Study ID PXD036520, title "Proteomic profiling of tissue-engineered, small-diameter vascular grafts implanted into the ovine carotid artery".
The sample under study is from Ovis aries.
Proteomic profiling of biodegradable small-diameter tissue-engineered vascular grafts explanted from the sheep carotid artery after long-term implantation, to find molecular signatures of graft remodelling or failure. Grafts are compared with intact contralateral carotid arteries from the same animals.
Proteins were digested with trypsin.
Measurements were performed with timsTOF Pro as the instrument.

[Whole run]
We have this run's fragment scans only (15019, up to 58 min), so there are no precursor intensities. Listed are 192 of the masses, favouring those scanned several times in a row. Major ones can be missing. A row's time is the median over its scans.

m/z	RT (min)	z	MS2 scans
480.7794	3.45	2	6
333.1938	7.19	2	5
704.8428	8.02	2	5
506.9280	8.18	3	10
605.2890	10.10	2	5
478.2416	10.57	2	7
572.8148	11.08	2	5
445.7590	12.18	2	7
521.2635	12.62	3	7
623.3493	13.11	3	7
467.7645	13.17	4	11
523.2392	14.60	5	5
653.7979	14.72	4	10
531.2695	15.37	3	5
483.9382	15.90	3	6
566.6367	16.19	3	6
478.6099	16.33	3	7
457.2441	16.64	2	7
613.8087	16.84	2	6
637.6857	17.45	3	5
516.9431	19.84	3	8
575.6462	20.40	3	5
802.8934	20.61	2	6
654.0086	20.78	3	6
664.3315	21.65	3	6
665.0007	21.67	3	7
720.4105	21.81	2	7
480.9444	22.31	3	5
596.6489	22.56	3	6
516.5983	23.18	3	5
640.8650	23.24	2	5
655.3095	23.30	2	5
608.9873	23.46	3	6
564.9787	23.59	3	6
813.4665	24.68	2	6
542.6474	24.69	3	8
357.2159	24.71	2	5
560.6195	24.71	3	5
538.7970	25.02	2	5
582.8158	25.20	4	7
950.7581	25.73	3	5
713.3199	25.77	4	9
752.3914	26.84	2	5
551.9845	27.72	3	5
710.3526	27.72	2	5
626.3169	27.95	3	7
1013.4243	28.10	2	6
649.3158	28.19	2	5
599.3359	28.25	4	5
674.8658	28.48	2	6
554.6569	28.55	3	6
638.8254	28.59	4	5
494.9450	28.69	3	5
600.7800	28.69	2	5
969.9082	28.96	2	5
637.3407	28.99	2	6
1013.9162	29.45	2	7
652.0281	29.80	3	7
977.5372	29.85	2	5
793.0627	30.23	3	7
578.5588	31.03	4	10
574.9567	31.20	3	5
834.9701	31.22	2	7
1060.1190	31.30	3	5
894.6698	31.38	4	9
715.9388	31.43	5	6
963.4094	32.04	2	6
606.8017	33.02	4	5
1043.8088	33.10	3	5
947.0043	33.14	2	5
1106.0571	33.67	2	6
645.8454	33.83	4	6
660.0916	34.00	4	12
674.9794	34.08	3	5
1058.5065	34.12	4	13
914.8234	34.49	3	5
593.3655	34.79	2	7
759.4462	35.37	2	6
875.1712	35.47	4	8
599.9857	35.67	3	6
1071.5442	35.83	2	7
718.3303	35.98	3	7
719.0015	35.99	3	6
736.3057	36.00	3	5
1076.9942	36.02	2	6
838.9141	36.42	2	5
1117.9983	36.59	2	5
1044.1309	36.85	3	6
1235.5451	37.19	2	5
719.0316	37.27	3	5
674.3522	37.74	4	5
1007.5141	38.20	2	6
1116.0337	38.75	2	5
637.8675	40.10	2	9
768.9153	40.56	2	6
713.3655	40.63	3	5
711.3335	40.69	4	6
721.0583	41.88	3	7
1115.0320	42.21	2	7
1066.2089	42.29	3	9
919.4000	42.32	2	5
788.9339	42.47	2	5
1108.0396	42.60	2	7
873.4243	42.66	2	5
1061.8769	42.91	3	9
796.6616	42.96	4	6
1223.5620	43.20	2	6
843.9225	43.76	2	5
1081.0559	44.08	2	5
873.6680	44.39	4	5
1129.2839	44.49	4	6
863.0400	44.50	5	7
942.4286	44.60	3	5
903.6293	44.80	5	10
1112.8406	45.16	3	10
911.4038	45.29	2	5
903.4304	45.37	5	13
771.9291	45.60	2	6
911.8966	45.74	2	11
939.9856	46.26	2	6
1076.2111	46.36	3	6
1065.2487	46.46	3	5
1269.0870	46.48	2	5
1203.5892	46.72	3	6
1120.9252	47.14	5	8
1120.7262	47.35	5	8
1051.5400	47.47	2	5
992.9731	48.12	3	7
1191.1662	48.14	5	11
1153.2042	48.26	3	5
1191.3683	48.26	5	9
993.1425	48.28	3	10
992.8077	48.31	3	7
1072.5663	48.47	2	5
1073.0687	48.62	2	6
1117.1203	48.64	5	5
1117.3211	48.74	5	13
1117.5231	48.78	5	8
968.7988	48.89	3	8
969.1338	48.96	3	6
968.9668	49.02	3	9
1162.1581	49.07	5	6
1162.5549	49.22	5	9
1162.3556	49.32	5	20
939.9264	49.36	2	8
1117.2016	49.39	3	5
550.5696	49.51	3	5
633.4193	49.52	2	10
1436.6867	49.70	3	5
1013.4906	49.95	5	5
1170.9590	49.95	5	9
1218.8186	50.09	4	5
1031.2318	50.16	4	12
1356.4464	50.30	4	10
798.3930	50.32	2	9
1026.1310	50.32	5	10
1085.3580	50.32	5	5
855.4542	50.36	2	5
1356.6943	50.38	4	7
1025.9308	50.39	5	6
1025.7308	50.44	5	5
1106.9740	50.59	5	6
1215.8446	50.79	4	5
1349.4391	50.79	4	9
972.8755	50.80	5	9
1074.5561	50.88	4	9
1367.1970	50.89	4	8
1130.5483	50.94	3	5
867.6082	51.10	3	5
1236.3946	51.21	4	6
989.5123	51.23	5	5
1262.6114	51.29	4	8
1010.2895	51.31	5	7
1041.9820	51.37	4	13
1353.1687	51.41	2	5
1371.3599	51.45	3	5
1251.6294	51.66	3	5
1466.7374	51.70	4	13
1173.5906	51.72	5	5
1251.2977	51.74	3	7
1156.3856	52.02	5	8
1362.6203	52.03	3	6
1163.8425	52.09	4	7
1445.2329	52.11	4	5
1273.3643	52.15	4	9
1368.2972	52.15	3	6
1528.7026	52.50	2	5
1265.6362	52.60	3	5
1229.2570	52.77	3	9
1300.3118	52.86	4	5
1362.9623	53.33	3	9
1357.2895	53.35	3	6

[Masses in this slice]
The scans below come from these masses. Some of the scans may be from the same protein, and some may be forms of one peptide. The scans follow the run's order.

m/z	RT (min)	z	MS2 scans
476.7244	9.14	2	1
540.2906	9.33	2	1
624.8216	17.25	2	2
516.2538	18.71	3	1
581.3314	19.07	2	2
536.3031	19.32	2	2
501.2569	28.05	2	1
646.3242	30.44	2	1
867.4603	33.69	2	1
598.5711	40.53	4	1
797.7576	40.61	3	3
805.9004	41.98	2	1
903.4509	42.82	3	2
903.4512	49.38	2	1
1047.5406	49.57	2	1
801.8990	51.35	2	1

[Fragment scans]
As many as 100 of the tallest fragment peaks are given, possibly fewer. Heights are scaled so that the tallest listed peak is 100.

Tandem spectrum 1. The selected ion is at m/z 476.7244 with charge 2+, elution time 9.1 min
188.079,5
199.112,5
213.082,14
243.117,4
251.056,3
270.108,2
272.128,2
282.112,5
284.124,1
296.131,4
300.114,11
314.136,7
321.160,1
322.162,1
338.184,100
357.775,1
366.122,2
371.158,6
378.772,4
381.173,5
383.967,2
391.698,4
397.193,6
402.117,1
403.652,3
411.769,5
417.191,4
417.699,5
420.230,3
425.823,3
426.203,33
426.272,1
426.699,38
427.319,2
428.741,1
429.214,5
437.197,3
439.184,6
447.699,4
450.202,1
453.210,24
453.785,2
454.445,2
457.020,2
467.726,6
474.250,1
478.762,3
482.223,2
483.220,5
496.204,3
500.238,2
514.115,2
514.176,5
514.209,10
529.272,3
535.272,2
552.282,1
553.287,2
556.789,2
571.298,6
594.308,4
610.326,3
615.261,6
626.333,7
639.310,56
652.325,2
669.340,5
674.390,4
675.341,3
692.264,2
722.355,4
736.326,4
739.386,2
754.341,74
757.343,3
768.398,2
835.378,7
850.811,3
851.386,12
Identified fragments: y_2 = 338.184 | y_6 = 754.341 | y_5 = 639.310 | y_7++ = 426.203 | y_3 = 453.210 | y_7 = 851.386 | b_3 = 314.136 | b_6 = 615.261 | b_2 = 199.112 | y_7-H2O++ = 417.191 | y_6-H2O = 736.326 | b_5-H2O = 482.223 | b_5 = 500.238 | y_4 = 552.282 | y_2-NH3 = 321.160
Peptide: TPDSVDYR (confidence 99%)
Source protein: Aryl hydrocarbon receptor nuclear translocator (JEQ12_000816, A0A836D8A4)

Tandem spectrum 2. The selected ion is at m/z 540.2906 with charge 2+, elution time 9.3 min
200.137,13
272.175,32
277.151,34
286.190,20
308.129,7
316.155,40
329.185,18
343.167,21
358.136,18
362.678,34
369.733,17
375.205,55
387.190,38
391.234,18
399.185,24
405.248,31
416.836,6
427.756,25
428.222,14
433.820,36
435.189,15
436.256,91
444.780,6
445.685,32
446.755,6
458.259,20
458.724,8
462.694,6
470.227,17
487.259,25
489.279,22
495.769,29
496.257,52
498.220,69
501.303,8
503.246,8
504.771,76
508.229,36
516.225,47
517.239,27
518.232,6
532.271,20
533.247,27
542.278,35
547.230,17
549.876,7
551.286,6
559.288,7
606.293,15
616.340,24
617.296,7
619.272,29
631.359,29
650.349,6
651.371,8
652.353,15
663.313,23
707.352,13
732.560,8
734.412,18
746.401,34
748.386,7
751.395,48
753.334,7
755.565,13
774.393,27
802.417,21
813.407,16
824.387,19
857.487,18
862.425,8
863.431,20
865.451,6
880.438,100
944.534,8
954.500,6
Identified fragments: y_8 = 880.438 | y_4 = 436.256 | y_9++ = 504.771 | y_9-NH3++ = 496.257 | y_7 = 751.395 | y_9-H2O++ = 495.769 | int(KETV) = 458.259 | y_8-NH3 = 863.431 | b_3 = 329.185 | b_2 = 200.137 | b_9-NH3++ = 458.724 | b_8 = 862.425 | y_5 = 551.286 | y_6 = 650.349
Peptide: AKETVDAFAK (confidence 99%)
Source protein: Receptor accessory protein 5 (REEP5, A0AC11BSB7)

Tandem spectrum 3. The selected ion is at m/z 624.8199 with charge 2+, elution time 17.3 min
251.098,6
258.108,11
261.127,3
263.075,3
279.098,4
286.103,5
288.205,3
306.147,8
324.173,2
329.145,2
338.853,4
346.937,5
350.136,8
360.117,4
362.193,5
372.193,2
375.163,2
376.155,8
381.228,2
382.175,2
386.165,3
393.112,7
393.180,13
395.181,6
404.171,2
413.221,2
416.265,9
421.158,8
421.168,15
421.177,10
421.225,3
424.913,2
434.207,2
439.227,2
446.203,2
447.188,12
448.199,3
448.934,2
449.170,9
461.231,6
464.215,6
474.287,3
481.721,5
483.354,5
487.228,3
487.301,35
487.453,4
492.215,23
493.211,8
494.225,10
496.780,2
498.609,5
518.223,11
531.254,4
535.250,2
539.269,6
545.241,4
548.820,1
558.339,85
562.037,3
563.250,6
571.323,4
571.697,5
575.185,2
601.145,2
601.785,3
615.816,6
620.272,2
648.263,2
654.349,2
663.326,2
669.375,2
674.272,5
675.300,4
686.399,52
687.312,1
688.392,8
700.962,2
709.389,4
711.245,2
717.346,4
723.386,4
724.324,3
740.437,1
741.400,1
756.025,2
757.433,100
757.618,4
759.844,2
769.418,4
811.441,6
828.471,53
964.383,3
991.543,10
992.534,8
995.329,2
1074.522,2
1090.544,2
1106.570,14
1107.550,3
Identified fragments: y_7 = 757.433 | y_5 = 558.339 | y_8 = 828.471 | y_6 = 686.399 | y_4 = 487.301 | b_5 = 492.215 | b_4 = 421.168 | y_10 = 1106.570 | a_4 = 393.180 | b_3 = 258.108 | int(ADYA) = 421.177 | y_9 = 991.543 | y_3 = 416.265 | int(YAA) = 306.147 | int(ADY) = 350.136 | y_8-NH3 = 811.441 | a_5 = 464.215 | precursor-H2O++ = 615.816 | b_6 = 563.250 | b_7-NH3 = 674.272 | int(DY) = 279.098 | b_6-H2O = 545.241 | y_2 = 288.205 | int(YAAQ) = 434.207 | y_6-NH3 = 669.375 | b_11 = 1074.522
Peptide: AADYAAQAAQLR (confidence 99%)
Source protein: Heme binding protein 1 (HEBP1, A0AC11D1Y8)

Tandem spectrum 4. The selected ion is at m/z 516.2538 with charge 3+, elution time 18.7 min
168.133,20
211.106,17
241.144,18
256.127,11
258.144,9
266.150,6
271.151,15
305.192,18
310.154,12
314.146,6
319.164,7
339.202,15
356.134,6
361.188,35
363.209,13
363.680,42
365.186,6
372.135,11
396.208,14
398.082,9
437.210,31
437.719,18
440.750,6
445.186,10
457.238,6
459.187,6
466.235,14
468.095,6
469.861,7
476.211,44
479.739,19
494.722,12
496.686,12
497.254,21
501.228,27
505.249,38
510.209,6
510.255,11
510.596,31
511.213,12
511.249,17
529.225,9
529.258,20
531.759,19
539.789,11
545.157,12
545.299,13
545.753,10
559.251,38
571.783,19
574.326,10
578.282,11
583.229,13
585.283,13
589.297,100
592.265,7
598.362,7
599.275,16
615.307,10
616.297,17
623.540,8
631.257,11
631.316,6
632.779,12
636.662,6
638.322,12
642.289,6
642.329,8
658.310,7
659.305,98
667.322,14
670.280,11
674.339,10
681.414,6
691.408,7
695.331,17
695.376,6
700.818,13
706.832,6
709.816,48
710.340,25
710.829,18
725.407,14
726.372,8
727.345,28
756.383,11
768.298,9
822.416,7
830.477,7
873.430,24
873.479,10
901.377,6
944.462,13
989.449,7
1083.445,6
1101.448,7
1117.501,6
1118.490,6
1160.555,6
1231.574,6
Identified fragments: y_5 = 589.297 | y_11++ = 659.305 | y_4 = 476.211 | y_6++ = 363.680 | y_9++ = 559.251 | y_3 = 361.188 | y_7++ = 437.210 | y_7 = 873.430 | b_8++ = 479.739 | b_5-H2O++ = 271.151 | b_10-NH3++ = 585.283 | y_12-H2O++ = 700.818 | y_8++ = 494.722 | precursor-H2O+++ = 510.255 | b_6 = 674.339 | b_11++ = 658.310 | y_9 = 1117.501 | y_4-NH3 = 459.187
Peptide: KTSLEDFHLDEGR (confidence 99%)
Source protein: Serpin family F member 1 (SERPINF1, A0AC11ES69)

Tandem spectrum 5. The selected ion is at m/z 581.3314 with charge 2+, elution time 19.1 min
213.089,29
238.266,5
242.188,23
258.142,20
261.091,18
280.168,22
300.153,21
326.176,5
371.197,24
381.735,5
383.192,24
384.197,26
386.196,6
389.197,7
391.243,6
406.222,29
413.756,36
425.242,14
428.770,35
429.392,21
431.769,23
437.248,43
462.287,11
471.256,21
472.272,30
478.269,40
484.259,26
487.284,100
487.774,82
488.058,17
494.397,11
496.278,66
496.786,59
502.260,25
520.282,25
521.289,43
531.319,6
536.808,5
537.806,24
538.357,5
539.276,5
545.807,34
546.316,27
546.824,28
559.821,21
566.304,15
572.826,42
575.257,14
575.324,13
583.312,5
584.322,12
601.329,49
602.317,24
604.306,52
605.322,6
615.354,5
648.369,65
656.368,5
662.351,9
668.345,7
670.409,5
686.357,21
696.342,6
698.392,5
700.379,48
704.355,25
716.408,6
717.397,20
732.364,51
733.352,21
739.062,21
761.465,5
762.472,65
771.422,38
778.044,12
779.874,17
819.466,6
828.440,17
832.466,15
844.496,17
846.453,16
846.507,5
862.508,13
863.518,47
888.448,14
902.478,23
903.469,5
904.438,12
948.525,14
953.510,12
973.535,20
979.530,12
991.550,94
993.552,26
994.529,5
Identified fragments: y_8 = 991.550 | y_8-NH3++ = 487.774 | y_8++ = 496.278 | y_5 = 648.369 | precursor-NH3++ = 572.826 | b_7 = 771.422 | y_9++ = 545.807 | y_4-H2O = 502.260 | y_4 = 520.282 | b_4-H2O = 383.192 | y_2-H2O = 242.188 | b_8 = 902.478 | b_3 = 300.153 | y_8-H2O = 973.535 | y_7-H2O = 844.496 | y_7 = 862.508 | y_3 = 391.243 | y_9-H2O++ = 536.808 | y_6 = 761.465
Peptide: AVETLKEMIK (confidence 99%)
Source protein: Pyruvate kinase (JEQ12_017855, A0A836A8U4)

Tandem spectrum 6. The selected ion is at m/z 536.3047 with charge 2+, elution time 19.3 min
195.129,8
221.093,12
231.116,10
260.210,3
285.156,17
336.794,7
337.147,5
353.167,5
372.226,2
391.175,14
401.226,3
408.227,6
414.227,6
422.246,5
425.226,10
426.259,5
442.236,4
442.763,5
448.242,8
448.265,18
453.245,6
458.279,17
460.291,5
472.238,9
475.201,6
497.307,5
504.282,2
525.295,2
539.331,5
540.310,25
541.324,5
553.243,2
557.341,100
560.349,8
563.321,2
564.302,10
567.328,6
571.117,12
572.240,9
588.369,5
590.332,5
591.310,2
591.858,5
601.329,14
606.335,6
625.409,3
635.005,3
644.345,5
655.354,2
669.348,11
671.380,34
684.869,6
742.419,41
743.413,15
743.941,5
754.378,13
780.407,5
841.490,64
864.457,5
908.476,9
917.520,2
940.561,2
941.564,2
Identified fragments: y_5 = 557.341 | y_8 = 841.490 | y_7 = 742.419 | y_6 = 671.380 | y_5-NH3 = 540.310 | int(VAN) = 285.156 | b_2 = 231.116 | y_5-H2O = 539.331 | y_4 = 460.291 | b_4 = 401.226 | y_9 13C = 941.564 | y_3-NH3 = 372.226 | y_9 = 940.561
Peptide: MVVANPALTR (confidence 99%)
Source protein: Integrin beta (JEQ12_014343, A0A836A7Q6)

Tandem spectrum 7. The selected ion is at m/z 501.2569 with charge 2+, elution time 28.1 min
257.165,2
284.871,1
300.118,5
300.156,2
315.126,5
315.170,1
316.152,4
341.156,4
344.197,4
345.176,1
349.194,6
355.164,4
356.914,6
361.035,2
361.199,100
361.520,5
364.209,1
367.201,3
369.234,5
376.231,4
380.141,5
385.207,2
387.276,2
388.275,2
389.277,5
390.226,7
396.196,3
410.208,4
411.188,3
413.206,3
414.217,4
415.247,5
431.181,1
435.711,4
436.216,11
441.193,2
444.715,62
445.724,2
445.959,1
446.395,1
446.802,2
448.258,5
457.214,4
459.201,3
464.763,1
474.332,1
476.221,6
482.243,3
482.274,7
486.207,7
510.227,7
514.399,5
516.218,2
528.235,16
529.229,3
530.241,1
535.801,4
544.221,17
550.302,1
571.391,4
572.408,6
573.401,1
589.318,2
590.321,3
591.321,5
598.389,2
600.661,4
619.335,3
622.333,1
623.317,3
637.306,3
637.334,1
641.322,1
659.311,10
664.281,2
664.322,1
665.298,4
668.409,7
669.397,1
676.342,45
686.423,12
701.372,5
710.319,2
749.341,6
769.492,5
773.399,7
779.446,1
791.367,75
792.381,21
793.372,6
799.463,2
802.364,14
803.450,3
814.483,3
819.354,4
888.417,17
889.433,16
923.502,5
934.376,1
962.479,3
Identified fragments: y_2 = 361.199 | y_6 = 791.367 | y_7++ = 444.715 | y_5 = 676.342 | y_7 = 888.417 | int(PDSLD) = 528.235 | y_5-NH3 = 659.311 | y_3 = 476.221 | int(PDS) = 300.118 | int(DSL) = 316.152 | y_7-H2O++ = 435.711 | b_4 = 413.206 | y_6++ = 396.196 | y_3-NH3 = 459.201 | y_4 = 589.318 | a_4 = 385.207 | int(DSLD) = 431.181 | b_6 = 641.322
Peptide: LPDSLDWR (confidence 99%)
Source protein: Aryl hydrocarbon receptor nuclear translocator (JEQ12_000816, A0A836D8A4)

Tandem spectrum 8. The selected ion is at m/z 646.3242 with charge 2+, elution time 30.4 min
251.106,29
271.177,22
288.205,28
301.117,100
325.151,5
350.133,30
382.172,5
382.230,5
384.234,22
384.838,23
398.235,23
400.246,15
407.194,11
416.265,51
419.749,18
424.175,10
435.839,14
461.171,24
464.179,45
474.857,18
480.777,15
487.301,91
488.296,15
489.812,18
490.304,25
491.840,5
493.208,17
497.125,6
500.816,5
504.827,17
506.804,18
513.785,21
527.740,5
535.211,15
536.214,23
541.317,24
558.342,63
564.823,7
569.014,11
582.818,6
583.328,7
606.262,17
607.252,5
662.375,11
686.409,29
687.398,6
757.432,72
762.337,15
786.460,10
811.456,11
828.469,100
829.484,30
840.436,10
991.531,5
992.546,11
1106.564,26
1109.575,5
Against scan 3, this peptide measures about 43.01 Da heavier. Shared peaks include scan 3's y_2, y_3, y_4, y_5, y_7, y_8, y_9 and y_10. Moved by the same mass: scan 3's b_3 to 301.117, b_4 to 464.179, b_5 to 535.211, b_6 to 606.262.
Identified fragments: b_3 = 301.117 | y_8 = 828.469 | y_4 = 487.301 | y_7 = 757.432 | y_5 = 558.342 | y_3 = 416.265 | b_4 = 464.179 | y_2 = 288.205 | y_10 = 1106.564 | y_5-NH3 = 541.317 | y_2-NH3 = 271.177 | b_6 = 606.262 | b_5 = 535.211 | y_8-NH3 = 811.456 | y_9 = 991.531
Peptide: (+43.01)-AADYAAQAAQLR (confidence 90%)
Source protein: Heme binding protein 1 (HEBP1, A0AC11D1Y8)

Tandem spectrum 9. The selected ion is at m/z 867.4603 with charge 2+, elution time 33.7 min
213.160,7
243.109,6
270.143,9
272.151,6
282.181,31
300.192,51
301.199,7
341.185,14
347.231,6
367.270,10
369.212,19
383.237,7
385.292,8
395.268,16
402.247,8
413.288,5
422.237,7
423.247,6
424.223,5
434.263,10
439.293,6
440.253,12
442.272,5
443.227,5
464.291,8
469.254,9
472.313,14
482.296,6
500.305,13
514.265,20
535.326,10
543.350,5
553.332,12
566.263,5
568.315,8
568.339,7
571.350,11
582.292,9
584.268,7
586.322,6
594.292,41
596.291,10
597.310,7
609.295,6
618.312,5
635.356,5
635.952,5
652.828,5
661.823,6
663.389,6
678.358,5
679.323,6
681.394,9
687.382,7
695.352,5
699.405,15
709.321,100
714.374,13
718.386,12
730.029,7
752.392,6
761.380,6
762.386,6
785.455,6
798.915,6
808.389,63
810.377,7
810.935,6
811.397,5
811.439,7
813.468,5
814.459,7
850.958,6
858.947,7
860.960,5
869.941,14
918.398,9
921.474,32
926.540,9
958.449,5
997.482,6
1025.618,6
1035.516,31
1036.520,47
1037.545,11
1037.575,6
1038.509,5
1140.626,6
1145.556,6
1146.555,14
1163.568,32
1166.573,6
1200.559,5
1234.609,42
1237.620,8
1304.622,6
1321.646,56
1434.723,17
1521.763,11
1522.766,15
Identified fragments: y_6 = 709.321 | y_7 = 808.389 | y_12 = 1321.646 | b_3 = 300.192 | y_11 = 1234.609 | y_5 = 594.292 | y_8 = 921.474 | y_10 = 1163.568 | y_9 = 1035.516 | b_3-H2O = 282.181 | y_13 = 1434.723 | b_4-H2O = 395.268 | b_7 = 699.405 | y_14 13C = 1522.766 | a_5 = 472.313 | y_10-NH3 = 1146.555 | b_5 = 500.305 | b_6-H2O = 553.332 | y_14 = 1521.763 | b_6 = 571.350 | y_4 = 434.263 | b_7-H2O = 681.394 | y_10++ = 582.292 | b_9 = 926.540 | b_2 = 213.160 | precursor-NH3++ = 858.947 | y_11-NH3++ = 609.295 | y_14++ = 761.380 | y_3 = 347.231 | b_11 = 1140.626 | y_10-H2O = 1145.556 | b_5-H2O = 482.296 | int(QN) = 243.109 | y_12-NH3 = 1304.622 | a_6 = 543.350
Peptide: LVSLSAQNLVDC(+57.02)STVK (confidence 99%)
Source protein: Aryl hydrocarbon receptor nuclear translocator (JEQ12_000816, A0A836D8A4)

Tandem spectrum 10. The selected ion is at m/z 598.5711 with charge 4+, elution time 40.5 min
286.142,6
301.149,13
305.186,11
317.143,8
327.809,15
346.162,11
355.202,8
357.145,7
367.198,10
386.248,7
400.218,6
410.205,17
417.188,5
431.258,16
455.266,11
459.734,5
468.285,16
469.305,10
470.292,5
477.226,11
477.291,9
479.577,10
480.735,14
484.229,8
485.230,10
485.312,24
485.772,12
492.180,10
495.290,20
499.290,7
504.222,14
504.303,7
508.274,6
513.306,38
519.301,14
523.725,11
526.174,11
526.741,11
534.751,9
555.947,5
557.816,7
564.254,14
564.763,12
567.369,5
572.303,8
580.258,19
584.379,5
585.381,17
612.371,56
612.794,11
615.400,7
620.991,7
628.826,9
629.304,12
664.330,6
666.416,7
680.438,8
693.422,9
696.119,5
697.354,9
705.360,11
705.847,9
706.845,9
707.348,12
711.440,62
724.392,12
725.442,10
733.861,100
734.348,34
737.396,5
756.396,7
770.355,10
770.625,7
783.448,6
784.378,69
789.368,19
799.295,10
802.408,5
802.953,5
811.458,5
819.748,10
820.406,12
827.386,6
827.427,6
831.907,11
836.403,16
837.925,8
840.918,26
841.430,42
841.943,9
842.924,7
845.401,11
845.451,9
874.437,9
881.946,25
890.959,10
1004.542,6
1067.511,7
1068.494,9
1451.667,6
Identified fragments: y_13++ = 733.861 | y_14++ = 784.378 | b_7 = 711.440 | b_6 = 612.371 | b_5 = 513.306 | y_15++ = 840.918 | y_16-NH3++ = 881.946 | a_5 = 485.312 | b_5-H2O = 495.290 | y_4-NH3 = 504.222 | b_3 = 301.149 | y_15-H2O++ = 831.907 | b_7-H2O = 693.422 | y_10 = 1067.511 | b_15++ = 783.448 | int(GDI) = 286.142 | a_6 = 584.379 | b_16-H2O++ = 802.953
Peptide: KGDIVVVLTGWRPGSGFTNTMR (confidence 90%)
Source protein: Pyruvate kinase (JEQ12_017855, A0A836A8U4)

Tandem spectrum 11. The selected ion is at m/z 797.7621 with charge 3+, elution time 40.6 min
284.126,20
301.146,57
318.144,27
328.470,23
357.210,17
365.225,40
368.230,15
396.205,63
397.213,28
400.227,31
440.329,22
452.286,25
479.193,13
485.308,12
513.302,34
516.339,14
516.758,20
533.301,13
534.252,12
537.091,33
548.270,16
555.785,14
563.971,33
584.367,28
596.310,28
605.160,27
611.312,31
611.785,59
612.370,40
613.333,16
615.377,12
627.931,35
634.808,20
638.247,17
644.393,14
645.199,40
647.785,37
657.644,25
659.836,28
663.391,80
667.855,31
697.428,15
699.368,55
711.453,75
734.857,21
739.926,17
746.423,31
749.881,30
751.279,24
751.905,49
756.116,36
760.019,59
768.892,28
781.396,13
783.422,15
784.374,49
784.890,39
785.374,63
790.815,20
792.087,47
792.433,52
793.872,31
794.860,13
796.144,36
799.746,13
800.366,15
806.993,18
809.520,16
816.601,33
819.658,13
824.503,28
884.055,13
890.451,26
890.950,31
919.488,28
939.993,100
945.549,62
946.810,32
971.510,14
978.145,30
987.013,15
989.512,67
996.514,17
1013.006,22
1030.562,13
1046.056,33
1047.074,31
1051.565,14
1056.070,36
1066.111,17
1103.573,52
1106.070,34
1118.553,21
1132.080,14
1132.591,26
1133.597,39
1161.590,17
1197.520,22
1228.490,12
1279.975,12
Same neutral mass as scan 10, in a different charge state and at about the same time. The peaks in common include scan 10's b_3, b_5, b_6, b_7 and y_14++.
Identified fragments: y_17++ = 939.993 | b_7 = 711.453 | y_18++ = 989.512 | b_3 = 301.146 | y_20++ = 1103.573 | y_14++ = 784.374 | precursor-NH3+++ = 792.087 | b_6 = 612.370 | b_5 = 513.302 | y_19++ = 1046.056 | y_16++ 13C = 890.950 | b_4-NH3 = 397.213 | y_16++ = 890.451 | y_21++ 13C = 1132.591 | b_3-NH3 = 284.126 | b_14++ = 739.926 | y_21++ = 1132.080 | y_10++ = 534.252 | a_5 = 485.308
Peptide: KGDIVVVLTGWRPGSGFTNTMR (confidence 90%)
Source protein: Pyruvate kinase (JEQ12_017855, A0A836A8U4)

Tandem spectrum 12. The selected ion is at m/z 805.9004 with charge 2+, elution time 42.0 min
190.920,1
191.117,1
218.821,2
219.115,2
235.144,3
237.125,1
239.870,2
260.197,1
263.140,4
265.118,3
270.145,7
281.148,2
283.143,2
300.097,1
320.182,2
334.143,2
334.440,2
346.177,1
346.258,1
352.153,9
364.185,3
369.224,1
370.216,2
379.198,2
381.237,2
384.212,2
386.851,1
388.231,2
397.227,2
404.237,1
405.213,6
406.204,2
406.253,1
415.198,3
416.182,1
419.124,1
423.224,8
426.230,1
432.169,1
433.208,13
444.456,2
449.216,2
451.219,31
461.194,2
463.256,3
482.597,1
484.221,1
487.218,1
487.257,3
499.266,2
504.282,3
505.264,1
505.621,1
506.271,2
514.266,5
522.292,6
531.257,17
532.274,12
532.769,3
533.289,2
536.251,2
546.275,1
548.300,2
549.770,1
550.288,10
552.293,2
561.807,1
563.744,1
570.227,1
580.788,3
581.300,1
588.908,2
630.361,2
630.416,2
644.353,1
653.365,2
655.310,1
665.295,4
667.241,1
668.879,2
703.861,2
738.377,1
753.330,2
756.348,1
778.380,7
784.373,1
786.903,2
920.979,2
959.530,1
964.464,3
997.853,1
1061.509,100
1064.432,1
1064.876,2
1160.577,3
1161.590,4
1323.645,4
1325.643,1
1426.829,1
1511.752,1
Identified fragments: y_8 = 1061.509 | b_4 = 451.219 | y_8++ = 531.257 | b_4-H2O = 433.208 | b_5-H2O = 532.274 | b_5 = 550.288 | int(STY) = 352.153 | a_4 = 423.224 | y_6 = 778.380 | b_3-H2O = 270.145 | a_5 = 522.292 | y_5 = 665.295 | y_9 13C = 1161.590 | int(YV) = 263.140 | y_10 = 1323.645 | y_9 = 1160.577 | int(YV-CO) = 235.144 | int(TY) = 265.118 | y_9++ = 580.788 | int(TYV) = 364.185 | y_7 = 964.464 | int(PWI) = 397.227 | int(STY-H2O) = 334.143 | y_4 = 536.251 | int(PWIEE) = 655.310 | int(TYV-H2O) = 346.177 | int(TY-CO) = 237.125 | int(YVPW) = 546.275
Peptide: VSTYVPWIEETMR (confidence 99%)
Source protein: Plasminogen (JEQ12_018991, A0A836D3E0)

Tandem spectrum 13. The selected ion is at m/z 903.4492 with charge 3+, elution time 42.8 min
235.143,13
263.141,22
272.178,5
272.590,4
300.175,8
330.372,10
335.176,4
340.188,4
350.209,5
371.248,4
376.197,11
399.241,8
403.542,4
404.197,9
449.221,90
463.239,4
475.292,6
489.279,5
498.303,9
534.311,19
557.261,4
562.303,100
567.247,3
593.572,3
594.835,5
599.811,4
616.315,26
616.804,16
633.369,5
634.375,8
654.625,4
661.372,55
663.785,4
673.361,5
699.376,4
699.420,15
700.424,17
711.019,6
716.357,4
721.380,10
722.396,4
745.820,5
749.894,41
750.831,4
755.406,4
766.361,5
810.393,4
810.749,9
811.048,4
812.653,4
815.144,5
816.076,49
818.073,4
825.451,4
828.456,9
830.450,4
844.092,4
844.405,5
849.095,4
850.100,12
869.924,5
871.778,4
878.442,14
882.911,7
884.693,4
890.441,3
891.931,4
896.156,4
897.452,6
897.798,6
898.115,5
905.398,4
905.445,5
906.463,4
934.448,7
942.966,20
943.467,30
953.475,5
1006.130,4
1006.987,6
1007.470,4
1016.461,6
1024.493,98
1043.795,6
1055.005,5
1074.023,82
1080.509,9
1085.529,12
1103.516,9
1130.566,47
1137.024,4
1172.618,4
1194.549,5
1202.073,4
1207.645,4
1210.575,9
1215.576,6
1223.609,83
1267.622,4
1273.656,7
Identified fragments: b_4 = 562.303 | y_17++ = 1024.493 | b_3 = 449.221 | y_20++ = 1223.609 | y_18++ = 1074.023 | b_5 = 661.372 | y_20+++ = 816.076 | y_19++ = 1130.566 | y_13++ = 749.894 | y_8 = 943.467 | y_10++ = 616.315 | b_2 = 263.141 | y_16++ = 942.966 | a_4 = 534.311 | y_6 = 699.420 | y_15++ = 878.442 | a_2 = 235.143 | y_3 = 376.197 | y_12++ = 721.380 | b_9 = 1210.575 | y_7 = 828.456 | y_9 = 1103.516 | int(VWL) = 399.241 | y_16-NH3++ = 934.448 | precursor-H2O+++ = 897.452 | y_6++ = 350.209 | y_15-NH3++ = 869.924 | b_7 = 953.475 | y_4 = 489.279 | y_8-H2O++ = 463.239 | int(EPI) = 340.188 | b_20-NH3++ = 1202.073 | y_21+++ = 849.095 | b_10 = 1267.622
Peptide: YVWLVYEQEGPLKC(+57.02)DEPILSNR (confidence 99%)
Source protein: Phosphatidylethanolamine-binding protein 1 (JEQ12_007311, A0A6P7D8S1)

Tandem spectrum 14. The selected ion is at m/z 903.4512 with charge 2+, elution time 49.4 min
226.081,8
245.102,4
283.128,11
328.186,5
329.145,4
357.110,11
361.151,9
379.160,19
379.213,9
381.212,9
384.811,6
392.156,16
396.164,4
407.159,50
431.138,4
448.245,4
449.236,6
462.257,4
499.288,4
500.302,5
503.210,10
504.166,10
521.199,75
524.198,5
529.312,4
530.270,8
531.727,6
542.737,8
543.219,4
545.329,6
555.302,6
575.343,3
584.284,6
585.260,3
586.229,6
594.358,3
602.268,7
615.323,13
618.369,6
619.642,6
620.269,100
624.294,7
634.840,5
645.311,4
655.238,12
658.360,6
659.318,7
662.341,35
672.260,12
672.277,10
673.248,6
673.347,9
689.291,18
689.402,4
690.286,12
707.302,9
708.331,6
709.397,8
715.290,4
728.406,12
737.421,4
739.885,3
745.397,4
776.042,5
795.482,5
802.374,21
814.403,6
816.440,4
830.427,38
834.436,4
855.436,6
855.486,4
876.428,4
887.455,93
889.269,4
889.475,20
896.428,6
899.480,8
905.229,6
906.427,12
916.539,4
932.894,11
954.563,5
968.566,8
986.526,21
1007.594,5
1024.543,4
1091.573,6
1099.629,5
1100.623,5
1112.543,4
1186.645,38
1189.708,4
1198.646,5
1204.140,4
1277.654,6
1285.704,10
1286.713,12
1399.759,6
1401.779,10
Identified fragments: b_5 = 620.269 | y_8 = 887.455 | b_4 = 521.199 | b_3 = 407.159 | y_11 = 1186.645 | y_7 = 830.427 | y_5 = 662.341 | b_7-H2O = 802.374 | y_9 = 986.526 | a_3 = 379.160 | b_6-H2O = 689.291 | int(NYN) = 392.156 | b_6-NH3 = 690.286 | y_12 13C = 1286.713 | b_4-NH3 = 504.166 | y_12 = 1285.704 | b_6 = 707.302 | y_3 = 379.213 | b_2-H2O = 226.081 | b_5-H2O = 602.268 | y_13 = 1399.759 | y_12-NH3++ = 634.840 | y_5-NH3 = 645.311
Peptide: (+42.01)-SNYNVSLVGPAPWGFR (confidence 99%)
Source protein: PDZ and LIM domain 5 (PDLIM5, A0AC11C9Y5)

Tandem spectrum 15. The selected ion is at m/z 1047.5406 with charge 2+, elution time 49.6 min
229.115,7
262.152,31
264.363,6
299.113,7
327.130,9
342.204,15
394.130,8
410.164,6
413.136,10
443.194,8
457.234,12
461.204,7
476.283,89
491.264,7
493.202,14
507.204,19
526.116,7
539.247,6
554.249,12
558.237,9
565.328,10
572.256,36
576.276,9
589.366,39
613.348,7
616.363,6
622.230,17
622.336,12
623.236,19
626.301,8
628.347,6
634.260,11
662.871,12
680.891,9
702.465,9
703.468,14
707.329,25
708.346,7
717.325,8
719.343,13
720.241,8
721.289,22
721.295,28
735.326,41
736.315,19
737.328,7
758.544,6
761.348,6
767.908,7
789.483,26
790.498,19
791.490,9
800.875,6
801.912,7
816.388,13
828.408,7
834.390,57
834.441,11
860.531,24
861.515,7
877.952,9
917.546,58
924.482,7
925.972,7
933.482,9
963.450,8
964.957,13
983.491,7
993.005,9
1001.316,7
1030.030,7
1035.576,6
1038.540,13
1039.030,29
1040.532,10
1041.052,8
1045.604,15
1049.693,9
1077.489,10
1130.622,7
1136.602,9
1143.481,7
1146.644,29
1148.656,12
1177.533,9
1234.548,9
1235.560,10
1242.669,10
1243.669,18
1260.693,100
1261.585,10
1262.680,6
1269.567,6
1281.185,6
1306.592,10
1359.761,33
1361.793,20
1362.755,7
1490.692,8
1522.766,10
Identified fragments: y_12 = 1260.693 | y_4 = 476.283 | y_9 = 917.546 | b_7 = 834.390 | b_6 = 735.326 | y_5 = 589.366 | b_5 = 572.256 | y_13 = 1359.761 | y_2 = 262.152 | y_11 = 1146.644 | precursor-NH3++ = 1039.030 | y_7 = 789.483 | a_6 = 707.329 | y_8 = 860.531 | y_12-NH3 = 1243.669 | b_3 = 342.204 | y_10 = 1045.604 | precursor-H2O++ = 1038.540 | b_7-H2O = 816.388 | y_12-NH3++ = 622.336 | b_5-H2O = 554.249 | b_4 = 457.234 | b_11 13C = 1235.560 | y_12-H2O = 1242.669 | b_11 = 1234.548 | y_17++ = 933.482 | b_10 = 1177.533 | y_17-H2O++ = 924.482 | b_2 = 229.115
Peptide: DLLDDYVNTQGASLLTLSR (confidence 99%)
Source protein: Plasminogen (JEQ12_018991, A0A836D3E0)

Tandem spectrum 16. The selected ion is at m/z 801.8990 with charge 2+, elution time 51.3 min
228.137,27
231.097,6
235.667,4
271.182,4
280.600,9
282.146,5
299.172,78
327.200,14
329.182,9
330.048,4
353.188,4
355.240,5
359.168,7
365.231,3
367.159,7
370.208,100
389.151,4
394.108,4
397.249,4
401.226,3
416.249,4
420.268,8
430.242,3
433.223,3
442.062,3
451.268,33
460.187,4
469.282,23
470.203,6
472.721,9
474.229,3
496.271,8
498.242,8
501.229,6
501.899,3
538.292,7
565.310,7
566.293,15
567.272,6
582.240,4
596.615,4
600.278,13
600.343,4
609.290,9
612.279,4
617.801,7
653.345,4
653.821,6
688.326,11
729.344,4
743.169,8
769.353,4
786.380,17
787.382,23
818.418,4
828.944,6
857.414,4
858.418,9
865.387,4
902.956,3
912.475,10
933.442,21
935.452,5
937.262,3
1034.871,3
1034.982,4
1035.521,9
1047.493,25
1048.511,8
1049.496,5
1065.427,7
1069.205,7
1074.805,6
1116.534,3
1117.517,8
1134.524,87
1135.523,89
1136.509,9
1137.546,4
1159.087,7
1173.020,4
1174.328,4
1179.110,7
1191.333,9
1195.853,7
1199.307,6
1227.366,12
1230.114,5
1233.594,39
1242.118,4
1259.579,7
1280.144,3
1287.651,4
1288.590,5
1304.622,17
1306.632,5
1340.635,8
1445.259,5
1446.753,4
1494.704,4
Identified fragments: b_4 = 370.208 | b_11-NH3 = 1135.523 | y_9 = 1134.524 | b_3 = 299.172 | y_10 = 1233.594 | y_3 = 451.268 | b_2 = 228.137 | y_8 = 1047.493 | b_5 = 469.282 | y_7 = 933.442 | y_6 = 786.380 | y_11 = 1304.622 | y_4 = 566.293 | y_12++ = 688.326 | int(AAVS) = 329.182 | y_9-NH3 = 1117.517 | b_6-H2O = 538.292 | a_3 = 271.182 | y_5 = 729.344 | y_6-NH3 = 769.353 | b_9-NH3 = 857.414
Peptide: (+43.01)-LAAAVSNFGYDLYR (confidence 90%)
Source protein: Serpin family F member 1 (SERPINF1, A0AC11ES69)

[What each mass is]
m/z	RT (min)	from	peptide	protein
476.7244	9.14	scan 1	TPDSVDYR	Aryl hydrocarbon receptor nuclear translocator (A0A836D8A4)
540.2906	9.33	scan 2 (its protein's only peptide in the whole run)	AKETVDAFAK	REEP5 (rests on one peptide)
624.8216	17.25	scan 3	AADYAAQAAQLR	HEBP1
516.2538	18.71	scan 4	KTSLEDFHLDEGR	SERPINF1
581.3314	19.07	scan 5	AVETLKEMIK	Pyruvate kinase (A0A836A8U4)
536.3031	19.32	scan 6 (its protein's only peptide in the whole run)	MVVANPALTR	Integrin beta (A0A836A7Q6) (rests on one peptide)
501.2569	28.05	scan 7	LPDSLDWR	Aryl hydrocarbon receptor nuclear translocator (A0A836D8A4)
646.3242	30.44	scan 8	(+43.01)-AADYAAQAAQLR	HEBP1
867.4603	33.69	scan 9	LVSLSAQNLVDC(+57.02)STVK	Aryl hydrocarbon receptor nuclear translocator (A0A836D8A4)
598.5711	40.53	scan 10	KGDIVVVLTGWRPGSGFTNTMR	Pyruvate kinase (A0A836A8U4)
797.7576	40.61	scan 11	KGDIVVVLTGWRPGSGFTNTMR	Pyruvate kinase (A0A836A8U4)
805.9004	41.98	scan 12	VSTYVPWIEETMR	Plasminogen (A0A836D3E0)
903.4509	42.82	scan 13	YVWLVYEQEGPLKC(+57.02)DEPILSNR	Phosphatidylethanolamine-binding protein 1 (A0A6P7D8S1)
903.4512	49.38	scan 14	(+42.01)-SNYNVSLVGPAPWGFR	PDLIM5
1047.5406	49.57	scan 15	DLLDDYVNTQGASLLTLSR	Plasminogen (A0A836D3E0)
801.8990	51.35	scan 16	(+43.01)-LAAAVSNFGYDLYR	SERPINF1

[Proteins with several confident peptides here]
- Scans 1, 7 and 9: 3 peptides of Aryl hydrocarbon receptor nuclear translocator (JEQ12_000816, A0A836D8A4). These scans cover residues 836-843, 1133-1140 and 1177-1192 of its 1349 residues.
- Scans 4 and 16: 2 peptides of Serpin family F member 1 (SERPINF1, A0AC11ES69). These scans cover residues 73-86 and 244-256 of its 437 residues.
- Scans 5, 10 and 11: 2 peptides of Pyruvate kinase (JEQ12_017855, A0A836A8U4). These scans cover residues 57-66 and 535-556 of its 561 residues.
- Scans 12 and 15: 2 peptides of Plasminogen (JEQ12_018991, A0A836D3E0). These scans cover residues 91-109 and 866-878 of its 919 residues.